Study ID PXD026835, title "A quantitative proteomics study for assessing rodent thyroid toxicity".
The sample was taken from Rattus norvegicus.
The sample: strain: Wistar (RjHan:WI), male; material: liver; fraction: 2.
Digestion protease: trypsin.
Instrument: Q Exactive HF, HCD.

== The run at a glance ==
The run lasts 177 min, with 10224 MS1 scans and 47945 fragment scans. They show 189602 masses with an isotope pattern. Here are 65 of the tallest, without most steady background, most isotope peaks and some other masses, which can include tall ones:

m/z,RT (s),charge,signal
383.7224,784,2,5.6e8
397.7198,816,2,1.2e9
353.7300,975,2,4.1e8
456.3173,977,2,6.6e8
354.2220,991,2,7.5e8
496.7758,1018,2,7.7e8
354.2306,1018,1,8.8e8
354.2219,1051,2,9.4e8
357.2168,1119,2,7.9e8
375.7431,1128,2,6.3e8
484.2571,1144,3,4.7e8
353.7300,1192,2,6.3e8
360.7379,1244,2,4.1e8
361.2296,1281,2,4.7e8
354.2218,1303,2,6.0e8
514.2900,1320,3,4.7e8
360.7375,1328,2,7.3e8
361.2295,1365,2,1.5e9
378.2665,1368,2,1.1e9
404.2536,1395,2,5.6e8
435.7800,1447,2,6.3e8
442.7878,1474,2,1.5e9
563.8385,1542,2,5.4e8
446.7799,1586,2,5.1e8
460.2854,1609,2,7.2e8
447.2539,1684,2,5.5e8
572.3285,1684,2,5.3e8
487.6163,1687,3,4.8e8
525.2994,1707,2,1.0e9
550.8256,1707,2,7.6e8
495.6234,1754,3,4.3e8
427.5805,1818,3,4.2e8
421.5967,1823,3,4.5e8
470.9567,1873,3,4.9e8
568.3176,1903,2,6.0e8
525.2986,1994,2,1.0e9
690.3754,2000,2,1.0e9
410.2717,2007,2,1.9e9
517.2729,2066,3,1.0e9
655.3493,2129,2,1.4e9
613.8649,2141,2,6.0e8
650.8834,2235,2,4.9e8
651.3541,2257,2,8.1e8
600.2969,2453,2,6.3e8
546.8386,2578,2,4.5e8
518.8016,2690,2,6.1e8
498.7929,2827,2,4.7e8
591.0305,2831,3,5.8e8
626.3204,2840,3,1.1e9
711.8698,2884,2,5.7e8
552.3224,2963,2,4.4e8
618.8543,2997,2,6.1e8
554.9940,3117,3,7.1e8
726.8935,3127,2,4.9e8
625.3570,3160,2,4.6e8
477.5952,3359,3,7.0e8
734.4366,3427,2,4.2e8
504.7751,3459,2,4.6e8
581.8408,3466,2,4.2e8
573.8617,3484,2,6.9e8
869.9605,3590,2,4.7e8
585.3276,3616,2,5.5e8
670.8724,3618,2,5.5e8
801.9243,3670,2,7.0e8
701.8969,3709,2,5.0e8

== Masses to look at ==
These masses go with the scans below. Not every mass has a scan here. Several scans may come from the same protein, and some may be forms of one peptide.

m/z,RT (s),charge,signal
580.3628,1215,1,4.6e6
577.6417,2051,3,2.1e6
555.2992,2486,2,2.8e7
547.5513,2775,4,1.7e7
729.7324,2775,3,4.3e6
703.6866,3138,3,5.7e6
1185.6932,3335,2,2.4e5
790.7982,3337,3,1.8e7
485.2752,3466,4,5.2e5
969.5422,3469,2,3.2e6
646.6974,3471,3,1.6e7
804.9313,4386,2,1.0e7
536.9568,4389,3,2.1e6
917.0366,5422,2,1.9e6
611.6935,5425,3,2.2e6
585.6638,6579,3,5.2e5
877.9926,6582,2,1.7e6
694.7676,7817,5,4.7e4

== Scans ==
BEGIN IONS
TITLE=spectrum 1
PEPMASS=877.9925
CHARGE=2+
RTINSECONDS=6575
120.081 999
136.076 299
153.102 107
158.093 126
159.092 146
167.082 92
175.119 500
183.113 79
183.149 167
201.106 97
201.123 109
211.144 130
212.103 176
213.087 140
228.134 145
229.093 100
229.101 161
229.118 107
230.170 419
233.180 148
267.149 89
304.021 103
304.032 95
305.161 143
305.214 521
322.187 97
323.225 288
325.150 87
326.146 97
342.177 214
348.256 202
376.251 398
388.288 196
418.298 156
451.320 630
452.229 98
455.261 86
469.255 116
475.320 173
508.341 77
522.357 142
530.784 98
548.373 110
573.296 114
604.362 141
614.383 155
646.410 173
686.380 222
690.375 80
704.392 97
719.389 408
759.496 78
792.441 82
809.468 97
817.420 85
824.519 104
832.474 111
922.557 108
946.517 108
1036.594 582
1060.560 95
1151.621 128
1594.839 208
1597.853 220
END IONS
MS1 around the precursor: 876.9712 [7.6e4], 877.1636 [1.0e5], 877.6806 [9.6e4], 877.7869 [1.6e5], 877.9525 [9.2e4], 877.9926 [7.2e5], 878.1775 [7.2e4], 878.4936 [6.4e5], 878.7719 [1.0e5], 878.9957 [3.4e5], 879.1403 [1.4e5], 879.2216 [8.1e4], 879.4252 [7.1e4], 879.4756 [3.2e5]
Top candidate: (+304.21)-AVEDLNNLIFFR
P(correct): 0.99
Protein: Cytochrome P450 4A2 (Cyp4a2, P20816)
Labelled peaks:
120.081: immonium F
158.093: y1-NH3
175.119: y1
305.161: y2-NH3
305.214: tag ion
322.187: y2
342.177: int LNN
348.256: a1
376.251: b1
452.229: y3-NH3
455.261: int LNNL
469.255: y3
475.320: b2
604.362: b3
690.375: y11^2+
719.389: b4
792.441: y6-NH3
809.468: y6
832.474: b5
946.517: b6
1036.594: y8
1060.560: b7
1151.621: y9

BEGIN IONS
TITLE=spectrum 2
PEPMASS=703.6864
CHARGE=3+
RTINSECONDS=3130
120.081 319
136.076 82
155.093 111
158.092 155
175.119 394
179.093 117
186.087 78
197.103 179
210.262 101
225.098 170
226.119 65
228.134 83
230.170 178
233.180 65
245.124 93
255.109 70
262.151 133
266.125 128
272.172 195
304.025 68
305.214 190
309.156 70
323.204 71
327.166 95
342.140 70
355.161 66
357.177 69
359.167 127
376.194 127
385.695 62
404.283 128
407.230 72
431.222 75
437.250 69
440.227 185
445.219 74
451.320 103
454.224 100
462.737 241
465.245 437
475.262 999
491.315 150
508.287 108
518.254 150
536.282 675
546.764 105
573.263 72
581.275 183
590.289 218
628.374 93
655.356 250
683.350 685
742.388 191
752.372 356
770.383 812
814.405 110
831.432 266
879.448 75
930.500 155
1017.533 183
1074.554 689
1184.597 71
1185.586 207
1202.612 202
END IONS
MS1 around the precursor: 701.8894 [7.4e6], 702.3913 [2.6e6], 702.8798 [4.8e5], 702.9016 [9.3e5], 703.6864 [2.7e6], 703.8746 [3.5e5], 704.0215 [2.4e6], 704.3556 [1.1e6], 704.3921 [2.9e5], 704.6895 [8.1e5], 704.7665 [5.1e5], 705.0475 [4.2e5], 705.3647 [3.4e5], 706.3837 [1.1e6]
Top candidate: (+304.21)-C(+57.02)AFSHQGSVQLDVNSR
P(correct): 0.99
Protein: Cytochrome P450 4A2 (Cyp4a2, P20816) (or a close relative)
Labelled peaks:
120.081: immonium F
158.092: y1-NH3
175.119: y1
186.087: int QG
197.103: int SH-CO
225.098: int SH
228.134: int VQ
245.124: y2-NH3
262.151: y2
266.125: int HQ
305.214: tag ion
357.177: int QLD
359.167: y3-NH3
376.194: y3
437.250: a1
445.219: b5-H2O^2+
454.224: b5^2+
465.245: b1
475.262: y4
508.287: a2
518.254: b6^2+
536.282: b2
546.764: b7^2+
573.263: y5-NH3
581.275: b8-H2O^2+
590.289: y5
655.356: a3
683.350: b3
742.388: a4
752.372: b4-H2O
770.383: b4
814.405: y7-NH3
831.432: y7
930.500: y8
1017.533: y9
1074.554: y10
1184.597: y11-H2O
1185.586: y11-NH3
1202.612: y11

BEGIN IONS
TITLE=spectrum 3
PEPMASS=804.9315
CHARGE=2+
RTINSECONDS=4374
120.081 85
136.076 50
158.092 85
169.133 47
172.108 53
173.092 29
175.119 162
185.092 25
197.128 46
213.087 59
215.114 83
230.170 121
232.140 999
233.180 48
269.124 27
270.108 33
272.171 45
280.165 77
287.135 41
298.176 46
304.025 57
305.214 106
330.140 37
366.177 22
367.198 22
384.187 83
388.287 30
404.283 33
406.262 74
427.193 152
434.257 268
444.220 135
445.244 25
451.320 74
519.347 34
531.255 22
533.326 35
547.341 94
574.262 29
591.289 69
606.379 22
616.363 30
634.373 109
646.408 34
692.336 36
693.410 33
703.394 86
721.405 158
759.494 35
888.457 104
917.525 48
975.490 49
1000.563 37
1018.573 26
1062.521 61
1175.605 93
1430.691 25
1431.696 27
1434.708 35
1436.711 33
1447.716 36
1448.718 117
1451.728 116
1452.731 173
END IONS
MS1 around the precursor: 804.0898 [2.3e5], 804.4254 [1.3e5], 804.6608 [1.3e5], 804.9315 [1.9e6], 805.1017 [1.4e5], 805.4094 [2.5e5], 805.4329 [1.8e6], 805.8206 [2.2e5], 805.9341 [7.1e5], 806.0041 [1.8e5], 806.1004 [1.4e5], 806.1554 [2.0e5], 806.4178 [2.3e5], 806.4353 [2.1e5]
Top candidate: (+304.21)-ELSSPVTFPDGR
P(correct): 0.99
Protein: Cytochrome P450 4A2 (Cyp4a2, P20816) (or a close relative)
Labelled peaks:
120.081: immonium F
158.092: y1-NH3
169.133: int PV-CO
175.119: y1
185.092: int SP
197.128: int PV
213.087: int PD
215.114: y2-NH3
232.140: y2
270.108: int PDG
280.165: int PVT-H2O
298.176: int PVT
305.214: tag ion
330.140: y3-NH3
406.262: a1
427.193: y4-NH3
434.257: b1
444.220: y4
445.244: int PVTF
519.347: a2
547.341: b2
574.262: y5-NH3
591.289: y5
606.379: a3
616.363: b3-H2O
634.373: b3
692.336: y6
693.410: a4
703.394: b4-H2O
721.405: b4
888.457: y8
917.525: b6
975.490: y9
1000.563: b7-H2O
1018.573: b7
1062.521: y10
1175.605: y11

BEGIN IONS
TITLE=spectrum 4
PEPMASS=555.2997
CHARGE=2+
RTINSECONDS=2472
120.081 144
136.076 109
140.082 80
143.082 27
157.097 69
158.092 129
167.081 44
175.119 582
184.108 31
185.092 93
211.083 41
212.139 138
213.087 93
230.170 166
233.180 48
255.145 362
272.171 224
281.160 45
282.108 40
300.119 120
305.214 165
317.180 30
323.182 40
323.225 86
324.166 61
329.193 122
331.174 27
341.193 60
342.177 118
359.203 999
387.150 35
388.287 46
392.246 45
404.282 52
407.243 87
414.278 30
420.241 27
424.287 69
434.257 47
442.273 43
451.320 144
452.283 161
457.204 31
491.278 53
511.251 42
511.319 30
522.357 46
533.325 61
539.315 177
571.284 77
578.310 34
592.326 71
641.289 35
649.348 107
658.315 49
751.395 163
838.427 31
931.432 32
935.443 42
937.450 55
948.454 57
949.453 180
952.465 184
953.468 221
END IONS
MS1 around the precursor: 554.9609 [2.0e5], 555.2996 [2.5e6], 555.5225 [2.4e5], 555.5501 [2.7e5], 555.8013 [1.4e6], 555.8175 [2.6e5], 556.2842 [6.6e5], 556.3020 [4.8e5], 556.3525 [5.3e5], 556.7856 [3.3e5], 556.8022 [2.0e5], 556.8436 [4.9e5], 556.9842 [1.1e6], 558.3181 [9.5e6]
Top candidate: (+304.21)-FSPDSPR
P(correct): 0.98
Protein: Cytochrome P450 4A2 (Cyp4a2, P20816) (or a close relative)
Labelled peaks:
120.081: immonium F
157.097: int SP-CO
158.092: y1-NH3
167.081: int SP-H2O
175.119: y1
185.092: int SP
213.087: int PD
255.145: y2-NH3
272.171: y2
282.108: int SPD-H2O
300.119: int SPD
305.214: tag ion
341.193: y3-H2O
342.177: y3-NH3
359.203: y3
387.150: int SPDS
424.287: a1
452.283: b1
457.204: y4-NH3
511.319: a2
539.315: b2
571.284: y5
641.289: y6-NH3
658.315: y6
751.395: b4
838.427: b5

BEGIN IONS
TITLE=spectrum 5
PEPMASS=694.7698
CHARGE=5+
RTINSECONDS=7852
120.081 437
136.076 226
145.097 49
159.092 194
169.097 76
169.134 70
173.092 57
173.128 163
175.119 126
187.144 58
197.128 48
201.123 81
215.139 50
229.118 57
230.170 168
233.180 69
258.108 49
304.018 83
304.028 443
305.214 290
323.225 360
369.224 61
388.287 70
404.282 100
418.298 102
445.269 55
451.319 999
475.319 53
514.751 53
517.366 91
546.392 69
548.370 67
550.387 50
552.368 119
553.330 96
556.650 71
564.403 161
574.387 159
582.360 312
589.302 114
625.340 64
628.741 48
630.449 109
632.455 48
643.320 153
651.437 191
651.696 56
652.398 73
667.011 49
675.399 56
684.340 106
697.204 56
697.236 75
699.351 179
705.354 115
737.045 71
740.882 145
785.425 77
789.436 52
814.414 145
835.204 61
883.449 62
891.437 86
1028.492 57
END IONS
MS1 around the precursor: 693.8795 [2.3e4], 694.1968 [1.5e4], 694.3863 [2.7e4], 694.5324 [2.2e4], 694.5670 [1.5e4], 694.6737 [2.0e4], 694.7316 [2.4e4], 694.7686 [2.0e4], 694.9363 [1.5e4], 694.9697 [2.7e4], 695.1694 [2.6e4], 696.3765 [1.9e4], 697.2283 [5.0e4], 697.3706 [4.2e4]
Top candidate: (+304.21)-LDDQDHPLEIFHYVSLMTLDTVMK(+304.21) isolated at M+1
P(correct): 0.85
Runners-up: something else, probability 0.15
Protein: Cytochrome P450 4A2 (Cyp4a2, P20816) (or a close relative)
Labelled peaks:
120.081: immonium F
136.076: immonium Y
305.214: tag ion
418.298: b1
451.319: y1
514.751: b6^2+
582.360: y2
643.320: b13^3+
684.340: b9^2+
705.354: b15^3+
740.882: b10^2+
814.414: b11^2+
891.437: b5
1028.492: b6

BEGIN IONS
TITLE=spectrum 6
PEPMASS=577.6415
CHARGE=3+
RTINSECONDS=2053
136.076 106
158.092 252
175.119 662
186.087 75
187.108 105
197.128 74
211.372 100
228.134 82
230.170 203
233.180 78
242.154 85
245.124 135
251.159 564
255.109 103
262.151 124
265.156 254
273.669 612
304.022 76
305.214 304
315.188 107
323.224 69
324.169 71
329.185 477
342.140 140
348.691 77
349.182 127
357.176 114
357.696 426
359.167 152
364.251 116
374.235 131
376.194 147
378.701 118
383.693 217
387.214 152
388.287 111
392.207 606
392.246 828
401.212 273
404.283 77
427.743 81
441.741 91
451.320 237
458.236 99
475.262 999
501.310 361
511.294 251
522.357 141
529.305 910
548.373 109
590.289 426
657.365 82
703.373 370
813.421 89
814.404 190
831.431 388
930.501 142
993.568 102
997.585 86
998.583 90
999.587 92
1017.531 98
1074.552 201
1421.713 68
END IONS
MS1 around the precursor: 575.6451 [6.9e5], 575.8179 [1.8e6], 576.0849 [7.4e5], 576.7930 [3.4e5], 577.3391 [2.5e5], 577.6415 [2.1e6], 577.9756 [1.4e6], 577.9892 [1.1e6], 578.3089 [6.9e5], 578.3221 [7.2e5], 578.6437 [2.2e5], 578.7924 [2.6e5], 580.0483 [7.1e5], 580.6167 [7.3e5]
Against scan 2, this peptide measures about 378.13 Da lighter. Shared peaks include scan 2's y2, y3, y4, y5, y7, y8, y9 and y10. Moved by the same mass, divided by the ion's charge: that scan's b4 to 392.246 (b1 here), b5^2+ to 265.156 (b2^2+ here), b6^2+ to 329.185 (b3^2+ here), b7^2+ to 357.696 (b4^2+ here).
Top candidate: (+304.21)-SHQGSVQLDVNSR
P(correct): 0.99
Protein: Cytochrome P450 4A2 (Cyp4a2, P20816) (or a close relative)
Labelled peaks:
158.092: y1-NH3
175.119: y1
186.087: int QG
187.108: int SV
228.134: int VQ
245.124: y2-NH3
262.151: y2
265.156: b2^2+
305.214: tag ion
329.185: b3^2+
348.691: b4-H2O^2+
349.182: b4-NH3^2+
357.176: int QLD
357.696: b4^2+
359.167: y3-NH3
364.251: a1
376.194: y3
392.207: b5-H2O^2+
392.246: b1
401.212: b5^2+
441.741: b6-H2O^2+
458.236: y4-NH3
475.262: y4
501.310: a2
511.294: b2-H2O
529.305: b2
590.289: y5
657.365: b3
703.373: y6
813.421: y7-H2O
814.404: y7-NH3
831.431: y7
930.501: y8
1017.531: y9
1074.552: y10

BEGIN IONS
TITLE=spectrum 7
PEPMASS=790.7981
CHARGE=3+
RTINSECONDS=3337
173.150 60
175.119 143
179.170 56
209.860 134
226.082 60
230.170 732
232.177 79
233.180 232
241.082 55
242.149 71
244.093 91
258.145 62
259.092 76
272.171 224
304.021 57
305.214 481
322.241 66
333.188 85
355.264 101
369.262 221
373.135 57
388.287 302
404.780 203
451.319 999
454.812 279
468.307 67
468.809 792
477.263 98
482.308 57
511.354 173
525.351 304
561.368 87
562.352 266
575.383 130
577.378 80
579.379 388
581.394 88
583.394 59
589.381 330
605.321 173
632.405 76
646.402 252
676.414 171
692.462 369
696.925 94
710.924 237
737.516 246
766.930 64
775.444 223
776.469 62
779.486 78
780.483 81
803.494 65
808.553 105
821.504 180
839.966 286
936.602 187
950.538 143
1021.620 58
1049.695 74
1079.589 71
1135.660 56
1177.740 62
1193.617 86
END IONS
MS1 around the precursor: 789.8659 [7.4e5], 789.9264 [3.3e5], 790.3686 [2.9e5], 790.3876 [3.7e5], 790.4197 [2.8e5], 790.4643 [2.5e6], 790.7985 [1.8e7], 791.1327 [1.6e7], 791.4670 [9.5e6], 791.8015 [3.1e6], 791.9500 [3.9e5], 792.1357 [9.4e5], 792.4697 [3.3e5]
Top candidate: (+304.21)-K(+304.21)AQLQNEEELQK(+304.21)
P(correct): 0.99
Protein: Cytochrome P450 4A2 (Cyp4a2, P20816) (or a close relative)
Labelled peaks:
226.082: int NE-H2O
241.082: int EE-H2O
242.149: int QL
244.093: int NE
259.092: int EE
305.214: tag ion
369.262: b1^2+
373.135: int NEE
404.780: b2^2+
451.319: y1
468.809: b3^2+
525.351: b4^2+
561.368: y2-H2O
562.352: y2-NH3
579.379: y2
589.381: b5^2+
646.402: b6^2+
692.462: y3
710.924: b7^2+
737.516: b1
766.930: b8-NH3^2+
775.444: b8^2+
803.494: y4-H2O
808.553: b2
821.504: y4
839.966: b9^2+
1049.695: b4
1079.589: y6

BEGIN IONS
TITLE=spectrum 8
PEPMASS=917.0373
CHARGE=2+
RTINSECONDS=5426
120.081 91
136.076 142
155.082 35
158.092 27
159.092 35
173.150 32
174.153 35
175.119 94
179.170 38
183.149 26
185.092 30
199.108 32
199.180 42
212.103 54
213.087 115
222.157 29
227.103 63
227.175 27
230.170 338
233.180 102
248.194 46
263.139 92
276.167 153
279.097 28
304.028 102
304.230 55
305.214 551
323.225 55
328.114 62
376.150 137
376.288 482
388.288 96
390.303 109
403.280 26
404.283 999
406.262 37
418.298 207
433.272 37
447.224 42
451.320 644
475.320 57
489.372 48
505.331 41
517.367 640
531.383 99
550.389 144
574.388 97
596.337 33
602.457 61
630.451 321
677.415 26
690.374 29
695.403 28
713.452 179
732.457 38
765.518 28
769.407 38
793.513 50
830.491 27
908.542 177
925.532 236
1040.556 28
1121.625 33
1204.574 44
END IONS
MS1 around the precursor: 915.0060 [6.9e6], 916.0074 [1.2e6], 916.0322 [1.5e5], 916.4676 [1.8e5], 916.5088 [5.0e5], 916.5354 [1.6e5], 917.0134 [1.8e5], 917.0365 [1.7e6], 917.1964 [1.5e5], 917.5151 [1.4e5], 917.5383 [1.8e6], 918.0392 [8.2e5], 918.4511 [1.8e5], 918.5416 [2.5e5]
Top candidate: (+304.21)-VLLYDPDYVK(+304.21)
P(correct): 0.99
Protein: Cytochrome P450 4A2 (Cyp4a2, P20816) (or a close relative)
Labelled peaks:
136.076: immonium Y
185.092: int DP-CO
199.180: int LL-CO
213.087: int DP
227.175: int LL
263.139: int YV
279.097: int YD
305.214: tag ion
328.114: int DPD
376.150: int YDP
376.288: a1
404.283: b1
451.320: y1
489.372: a2
517.367: b2
550.389: y2
602.457: a3
630.451: b3
713.452: y3
765.518: a4
793.513: b4
908.542: b5
925.532: y5
1040.556: y6

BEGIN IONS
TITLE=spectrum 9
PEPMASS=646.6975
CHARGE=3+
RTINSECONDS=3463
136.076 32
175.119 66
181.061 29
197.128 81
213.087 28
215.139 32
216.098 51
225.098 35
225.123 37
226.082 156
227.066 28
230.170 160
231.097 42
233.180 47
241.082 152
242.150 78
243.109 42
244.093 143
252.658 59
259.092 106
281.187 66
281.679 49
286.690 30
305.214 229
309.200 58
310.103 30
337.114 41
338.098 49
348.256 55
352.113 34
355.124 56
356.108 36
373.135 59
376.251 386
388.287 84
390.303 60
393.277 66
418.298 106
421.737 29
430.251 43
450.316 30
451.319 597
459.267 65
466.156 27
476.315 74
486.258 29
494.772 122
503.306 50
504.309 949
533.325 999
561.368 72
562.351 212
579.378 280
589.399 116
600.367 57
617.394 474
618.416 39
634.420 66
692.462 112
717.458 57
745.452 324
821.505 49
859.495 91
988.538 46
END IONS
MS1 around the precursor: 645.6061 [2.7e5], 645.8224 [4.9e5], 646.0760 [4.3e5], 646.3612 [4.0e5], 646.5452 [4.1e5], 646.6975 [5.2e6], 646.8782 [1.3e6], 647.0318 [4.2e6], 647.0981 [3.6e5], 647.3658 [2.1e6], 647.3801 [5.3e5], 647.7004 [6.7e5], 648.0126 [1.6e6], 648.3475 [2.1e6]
Compared with scan 7, the neutral mass is about 432.30 Da lighter. The peaks in common include that scan's y1, y2, y3 and y4. Shifted by that mass: that scan's b2 to 376.251 (b1 here), b4 to 617.394 (b3 here).
Top candidate: (+304.21)-AQLQNEEELQK(+304.21)
P(correct): 0.99
Protein: Cytochrome P450 4A2 (Cyp4a2, P20816) (or a close relative)
Labelled peaks:
216.098: int NE-CO
226.082: int NE-H2O
231.097: int EE-CO
241.082: int EE-H2O
242.150: int QL
243.109: int QN
244.093: int NE
259.092: int EE
281.679: y2-NH3^2+
305.214: tag ion
348.256: a1
355.124: int NEE-H2O
373.135: int NEE
376.251: b1
451.319: y1
476.315: a2
504.309: b2
561.368: y2-H2O
562.351: y2-NH3
579.378: y2
589.399: a3
600.367: b3-NH3
617.394: b3
692.462: y3
717.458: a4
745.452: b4
821.505: y4
859.495: b5
988.538: b6

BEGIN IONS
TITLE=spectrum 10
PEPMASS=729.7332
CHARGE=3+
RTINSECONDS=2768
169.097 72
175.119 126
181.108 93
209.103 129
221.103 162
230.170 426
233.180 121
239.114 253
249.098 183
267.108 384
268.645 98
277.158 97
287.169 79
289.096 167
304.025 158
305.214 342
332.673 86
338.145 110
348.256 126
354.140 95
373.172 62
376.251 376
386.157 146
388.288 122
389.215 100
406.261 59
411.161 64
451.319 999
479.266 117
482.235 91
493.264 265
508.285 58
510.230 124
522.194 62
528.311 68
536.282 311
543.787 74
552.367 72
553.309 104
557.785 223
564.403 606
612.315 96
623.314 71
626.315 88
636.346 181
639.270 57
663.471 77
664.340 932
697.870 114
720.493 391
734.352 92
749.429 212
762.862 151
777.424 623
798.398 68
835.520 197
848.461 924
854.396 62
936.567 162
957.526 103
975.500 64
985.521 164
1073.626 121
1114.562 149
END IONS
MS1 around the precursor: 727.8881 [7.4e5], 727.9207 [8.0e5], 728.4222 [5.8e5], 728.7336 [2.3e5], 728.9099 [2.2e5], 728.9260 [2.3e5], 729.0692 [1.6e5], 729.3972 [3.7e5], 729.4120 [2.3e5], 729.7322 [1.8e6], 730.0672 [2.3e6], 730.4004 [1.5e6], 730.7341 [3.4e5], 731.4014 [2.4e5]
Top candidate: (+304.21)-AC(+57.02)QIAHEHTDGVIK(+304.21)
P(correct): 0.99
Protein: Cytochrome P450 4A2 (Cyp4a2, P20816) (or a close relative)
Labelled peaks:
181.108: int AH-CO
209.103: int AH
221.103: int HT-H2O
239.114: int HT
249.098: int HE-H2O
267.108: int HE
289.096: int C(+57.02)Q
305.214: tag ion
338.145: int AHE
348.256: a1
354.140: int HTD
373.172: int TDGV
376.251: b1
411.161: int HTDG
451.319: y1
493.264: b6^2+
508.285: a2
528.311: y7-H2O^2+
536.282: b2
557.785: b7^2+
564.403: y2
626.315: b8^2+
636.346: a3
663.471: y3
664.340: b3
720.493: y4
734.352: b10^2+
749.429: a4
762.862: b11^2+
777.424: b4
835.520: y5
848.461: b5
936.567: y6
957.526: a6
985.521: b6
1073.626: y7
1114.562: b7

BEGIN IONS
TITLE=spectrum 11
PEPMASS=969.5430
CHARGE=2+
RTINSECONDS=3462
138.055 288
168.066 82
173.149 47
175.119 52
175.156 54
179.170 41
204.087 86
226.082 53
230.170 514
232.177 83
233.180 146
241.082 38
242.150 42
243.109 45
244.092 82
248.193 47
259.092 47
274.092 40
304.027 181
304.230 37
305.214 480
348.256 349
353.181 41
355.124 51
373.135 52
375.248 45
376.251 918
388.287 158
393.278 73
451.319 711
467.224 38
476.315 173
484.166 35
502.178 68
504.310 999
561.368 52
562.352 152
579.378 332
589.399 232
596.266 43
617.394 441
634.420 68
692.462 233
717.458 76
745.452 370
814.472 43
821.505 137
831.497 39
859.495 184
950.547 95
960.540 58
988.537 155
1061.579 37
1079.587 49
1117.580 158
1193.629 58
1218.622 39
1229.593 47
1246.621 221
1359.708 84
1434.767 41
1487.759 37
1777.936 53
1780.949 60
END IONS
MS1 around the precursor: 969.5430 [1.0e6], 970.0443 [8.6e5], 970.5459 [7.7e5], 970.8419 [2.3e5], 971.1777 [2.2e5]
Same neutral mass as scan 9, in a different charge state and at about the same time. Shared peaks include scan 9's b3, b4, b5, b6, y1, y2, y3 and y4.
Top candidate: (+304.21)-AQLQNEEELQK(+304.21)
P(correct): 0.99
Protein: Cytochrome P450 4A2 (Cyp4a2, P20816) (or a close relative)
Labelled peaks:
226.082: int NE-H2O
241.082: int EE-H2O
242.150: int QL
243.109: int QN
244.092: int NE
259.092: int EE
305.214: tag ion
348.256: a1
355.124: int NEE-H2O
373.135: int NEE
376.251: b1
451.319: y1
476.315: a2
502.178: int NEEE
504.310: b2
561.368: y2-H2O
562.352: y2-NH3
579.378: y2
589.399: a3
617.394: b3
692.462: y3
717.458: a4
745.452: b4
821.505: y4
831.497: a5
859.495: b5
950.547: y5
960.540: p-H2O^2+
988.537: b6
1061.579: y6-H2O
1079.587: y6
1117.580: b7
1193.629: y7
1218.622: a8
1229.593: b8-NH3
1246.621: b8
1359.708: b9
1434.767: y9
1487.759: b10

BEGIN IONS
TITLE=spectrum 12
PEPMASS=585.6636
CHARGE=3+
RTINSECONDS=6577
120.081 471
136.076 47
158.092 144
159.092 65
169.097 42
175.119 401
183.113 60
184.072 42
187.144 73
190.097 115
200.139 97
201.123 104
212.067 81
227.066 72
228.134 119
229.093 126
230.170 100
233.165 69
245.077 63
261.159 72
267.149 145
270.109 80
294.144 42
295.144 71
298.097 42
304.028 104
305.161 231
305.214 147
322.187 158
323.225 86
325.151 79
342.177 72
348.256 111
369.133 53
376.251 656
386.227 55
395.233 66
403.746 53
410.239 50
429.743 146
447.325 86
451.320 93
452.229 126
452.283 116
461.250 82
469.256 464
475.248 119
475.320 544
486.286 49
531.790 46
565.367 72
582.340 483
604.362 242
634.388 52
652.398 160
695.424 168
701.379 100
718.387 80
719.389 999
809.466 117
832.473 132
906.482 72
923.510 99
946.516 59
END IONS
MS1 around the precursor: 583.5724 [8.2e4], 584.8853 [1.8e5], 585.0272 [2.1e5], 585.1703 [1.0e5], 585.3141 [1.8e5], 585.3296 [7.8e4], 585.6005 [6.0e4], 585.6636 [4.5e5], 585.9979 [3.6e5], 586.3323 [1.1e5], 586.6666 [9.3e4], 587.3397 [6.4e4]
Same neutral mass as scan 1, at another charge and at about the same time. Recurring here: scan 1's b3, b4, b5, b6, y1, y2, y3 and y6.
Top candidate: (+304.21)-AVEDLNNLIFFR
P(correct): 0.99
Protein: Cytochrome P450 4A2 (Cyp4a2, P20816)
Labelled peaks:
120.081: immonium F
158.092: y1-NH3
175.119: y1
200.139: int LN-CO
227.066: int ED-H2O
228.134: int LN
229.093: int NN
233.165: int IF-CO
245.077: int ED
261.159: int IF
267.149: int FF-CO
295.144: int FF
305.161: y2-NH3
305.214: tag ion
322.187: y2
342.177: int LNN
348.256: a1
376.251: b1
447.325: a2
452.229: y3-NH3
469.256: y3
475.320: b2
582.340: y4
604.362: b3
695.424: y5
701.379: b4-H2O
719.389: b4
809.466: y6
832.473: b5
906.482: y7-NH3
923.510: y7
946.516: b6

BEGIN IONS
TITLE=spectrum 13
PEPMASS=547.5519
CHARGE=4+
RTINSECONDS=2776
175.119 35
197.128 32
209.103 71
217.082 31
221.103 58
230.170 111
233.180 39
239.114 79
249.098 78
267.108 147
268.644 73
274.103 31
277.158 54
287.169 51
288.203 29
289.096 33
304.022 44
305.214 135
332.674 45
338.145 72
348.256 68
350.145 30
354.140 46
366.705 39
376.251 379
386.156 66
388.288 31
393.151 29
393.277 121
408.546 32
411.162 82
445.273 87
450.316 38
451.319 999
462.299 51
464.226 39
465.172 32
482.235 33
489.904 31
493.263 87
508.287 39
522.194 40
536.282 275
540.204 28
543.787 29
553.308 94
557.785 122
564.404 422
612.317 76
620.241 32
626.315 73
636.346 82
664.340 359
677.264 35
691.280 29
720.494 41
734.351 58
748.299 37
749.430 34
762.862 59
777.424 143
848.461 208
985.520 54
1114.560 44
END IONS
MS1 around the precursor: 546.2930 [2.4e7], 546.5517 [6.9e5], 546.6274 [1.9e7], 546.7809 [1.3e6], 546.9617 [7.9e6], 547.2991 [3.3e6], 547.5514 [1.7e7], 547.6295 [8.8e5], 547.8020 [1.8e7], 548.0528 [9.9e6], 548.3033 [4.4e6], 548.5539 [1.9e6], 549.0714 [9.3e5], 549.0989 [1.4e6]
The same neutral mass as scan 10, in a different charge state and at about the same time. The peaks in common include scan 10's b7, b7^2+, b8^2+, b10^2+, b11^2+, y1, y2 and y4.
Top candidate: (+304.21)-AC(+57.02)QIAHEHTDGVIK(+304.21)
P(correct): 0.99
Protein: Cytochrome P450 4A2 (Cyp4a2, P20816) (or a close relative)
Labelled peaks:
209.103: int AH
217.082: int TD
221.103: int HT-H2O
239.114: int HT
249.098: int HE-H2O
267.108: int HE
274.103: int TDG
289.096: int C(+57.02)Q
305.214: tag ion
338.145: int AHE
348.256: a1
354.140: int HTD
376.251: b1
411.162: int HTDG
451.319: y1
489.904: b10^3+
493.263: b6^2+
508.287: a2
536.282: b2
557.785: b7^2+
564.404: y2
626.315: b8^2+
636.346: a3
664.340: b3
720.494: y4
734.351: b10^2+
749.430: a4
762.862: b11^2+
777.424: b4
848.461: b5
985.520: b6
1114.560: b7

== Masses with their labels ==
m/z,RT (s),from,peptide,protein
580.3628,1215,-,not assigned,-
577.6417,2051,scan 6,(+304.21)-SHQGSVQLDVNSR,Cyp4a2 (or a close relative)
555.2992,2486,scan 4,(+304.21)-FSPDSPR,Cyp4a2 (or a close relative)
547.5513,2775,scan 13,(+304.21)-AC(+57.02)QIAHEHTDGVIK(+304.21),Cyp4a2 (or a close relative)
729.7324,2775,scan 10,(+304.21)-AC(+57.02)QIAHEHTDGVIK(+304.21),Cyp4a2 (or a close relative)
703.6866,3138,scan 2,(+304.21)-C(+57.02)AFSHQGSVQLDVNSR,Cyp4a2 (or a close relative)
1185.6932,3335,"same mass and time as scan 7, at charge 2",(+304.21)-K(+304.21)AQLQNEEELQK(+304.21),Cyp4a2 (or a close relative)
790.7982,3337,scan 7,(+304.21)-K(+304.21)AQLQNEEELQK(+304.21),Cyp4a2 (or a close relative)
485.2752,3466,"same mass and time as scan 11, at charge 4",(+304.21)-AQLQNEEELQK(+304.21),Cyp4a2 (or a close relative)
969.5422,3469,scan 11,(+304.21)-AQLQNEEELQK(+304.21),Cyp4a2 (or a close relative)
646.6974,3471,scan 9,(+304.21)-AQLQNEEELQK(+304.21),Cyp4a2 (or a close relative)
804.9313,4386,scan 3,(+304.21)-ELSSPVTFPDGR,Cyp4a2 (or a close relative)
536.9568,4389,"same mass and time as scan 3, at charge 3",(+304.21)-ELSSPVTFPDGR,Cyp4a2 (or a close relative)
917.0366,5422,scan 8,(+304.21)-VLLYDPDYVK(+304.21),Cyp4a2 (or a close relative)
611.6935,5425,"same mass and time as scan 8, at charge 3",(+304.21)-VLLYDPDYVK(+304.21),Cyp4a2 (or a close relative)
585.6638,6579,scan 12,(+304.21)-AVEDLNNLIFFR,Cyp4a2
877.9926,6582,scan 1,(+304.21)-AVEDLNNLIFFR,Cyp4a2
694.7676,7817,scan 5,(+304.21)-LDDQDHPLEIFHYVSLMTLDTVMK(+304.21) isolated at M+1,Cyp4a2 (or a close relative)

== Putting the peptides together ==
- Scans 1, 2, 3, 4, 5, 6, 7, 8, 9, 10, 11, 12 and 13: 10 peptides of Cytochrome P450 4A2 (Cyp4a2, P20816). These scans cover residues 94-103, 170-209, 214-225, 249-262, 265-276, 386-397 and 430-436 of its 504 residues. 9 of the peptides could also come from a close relative.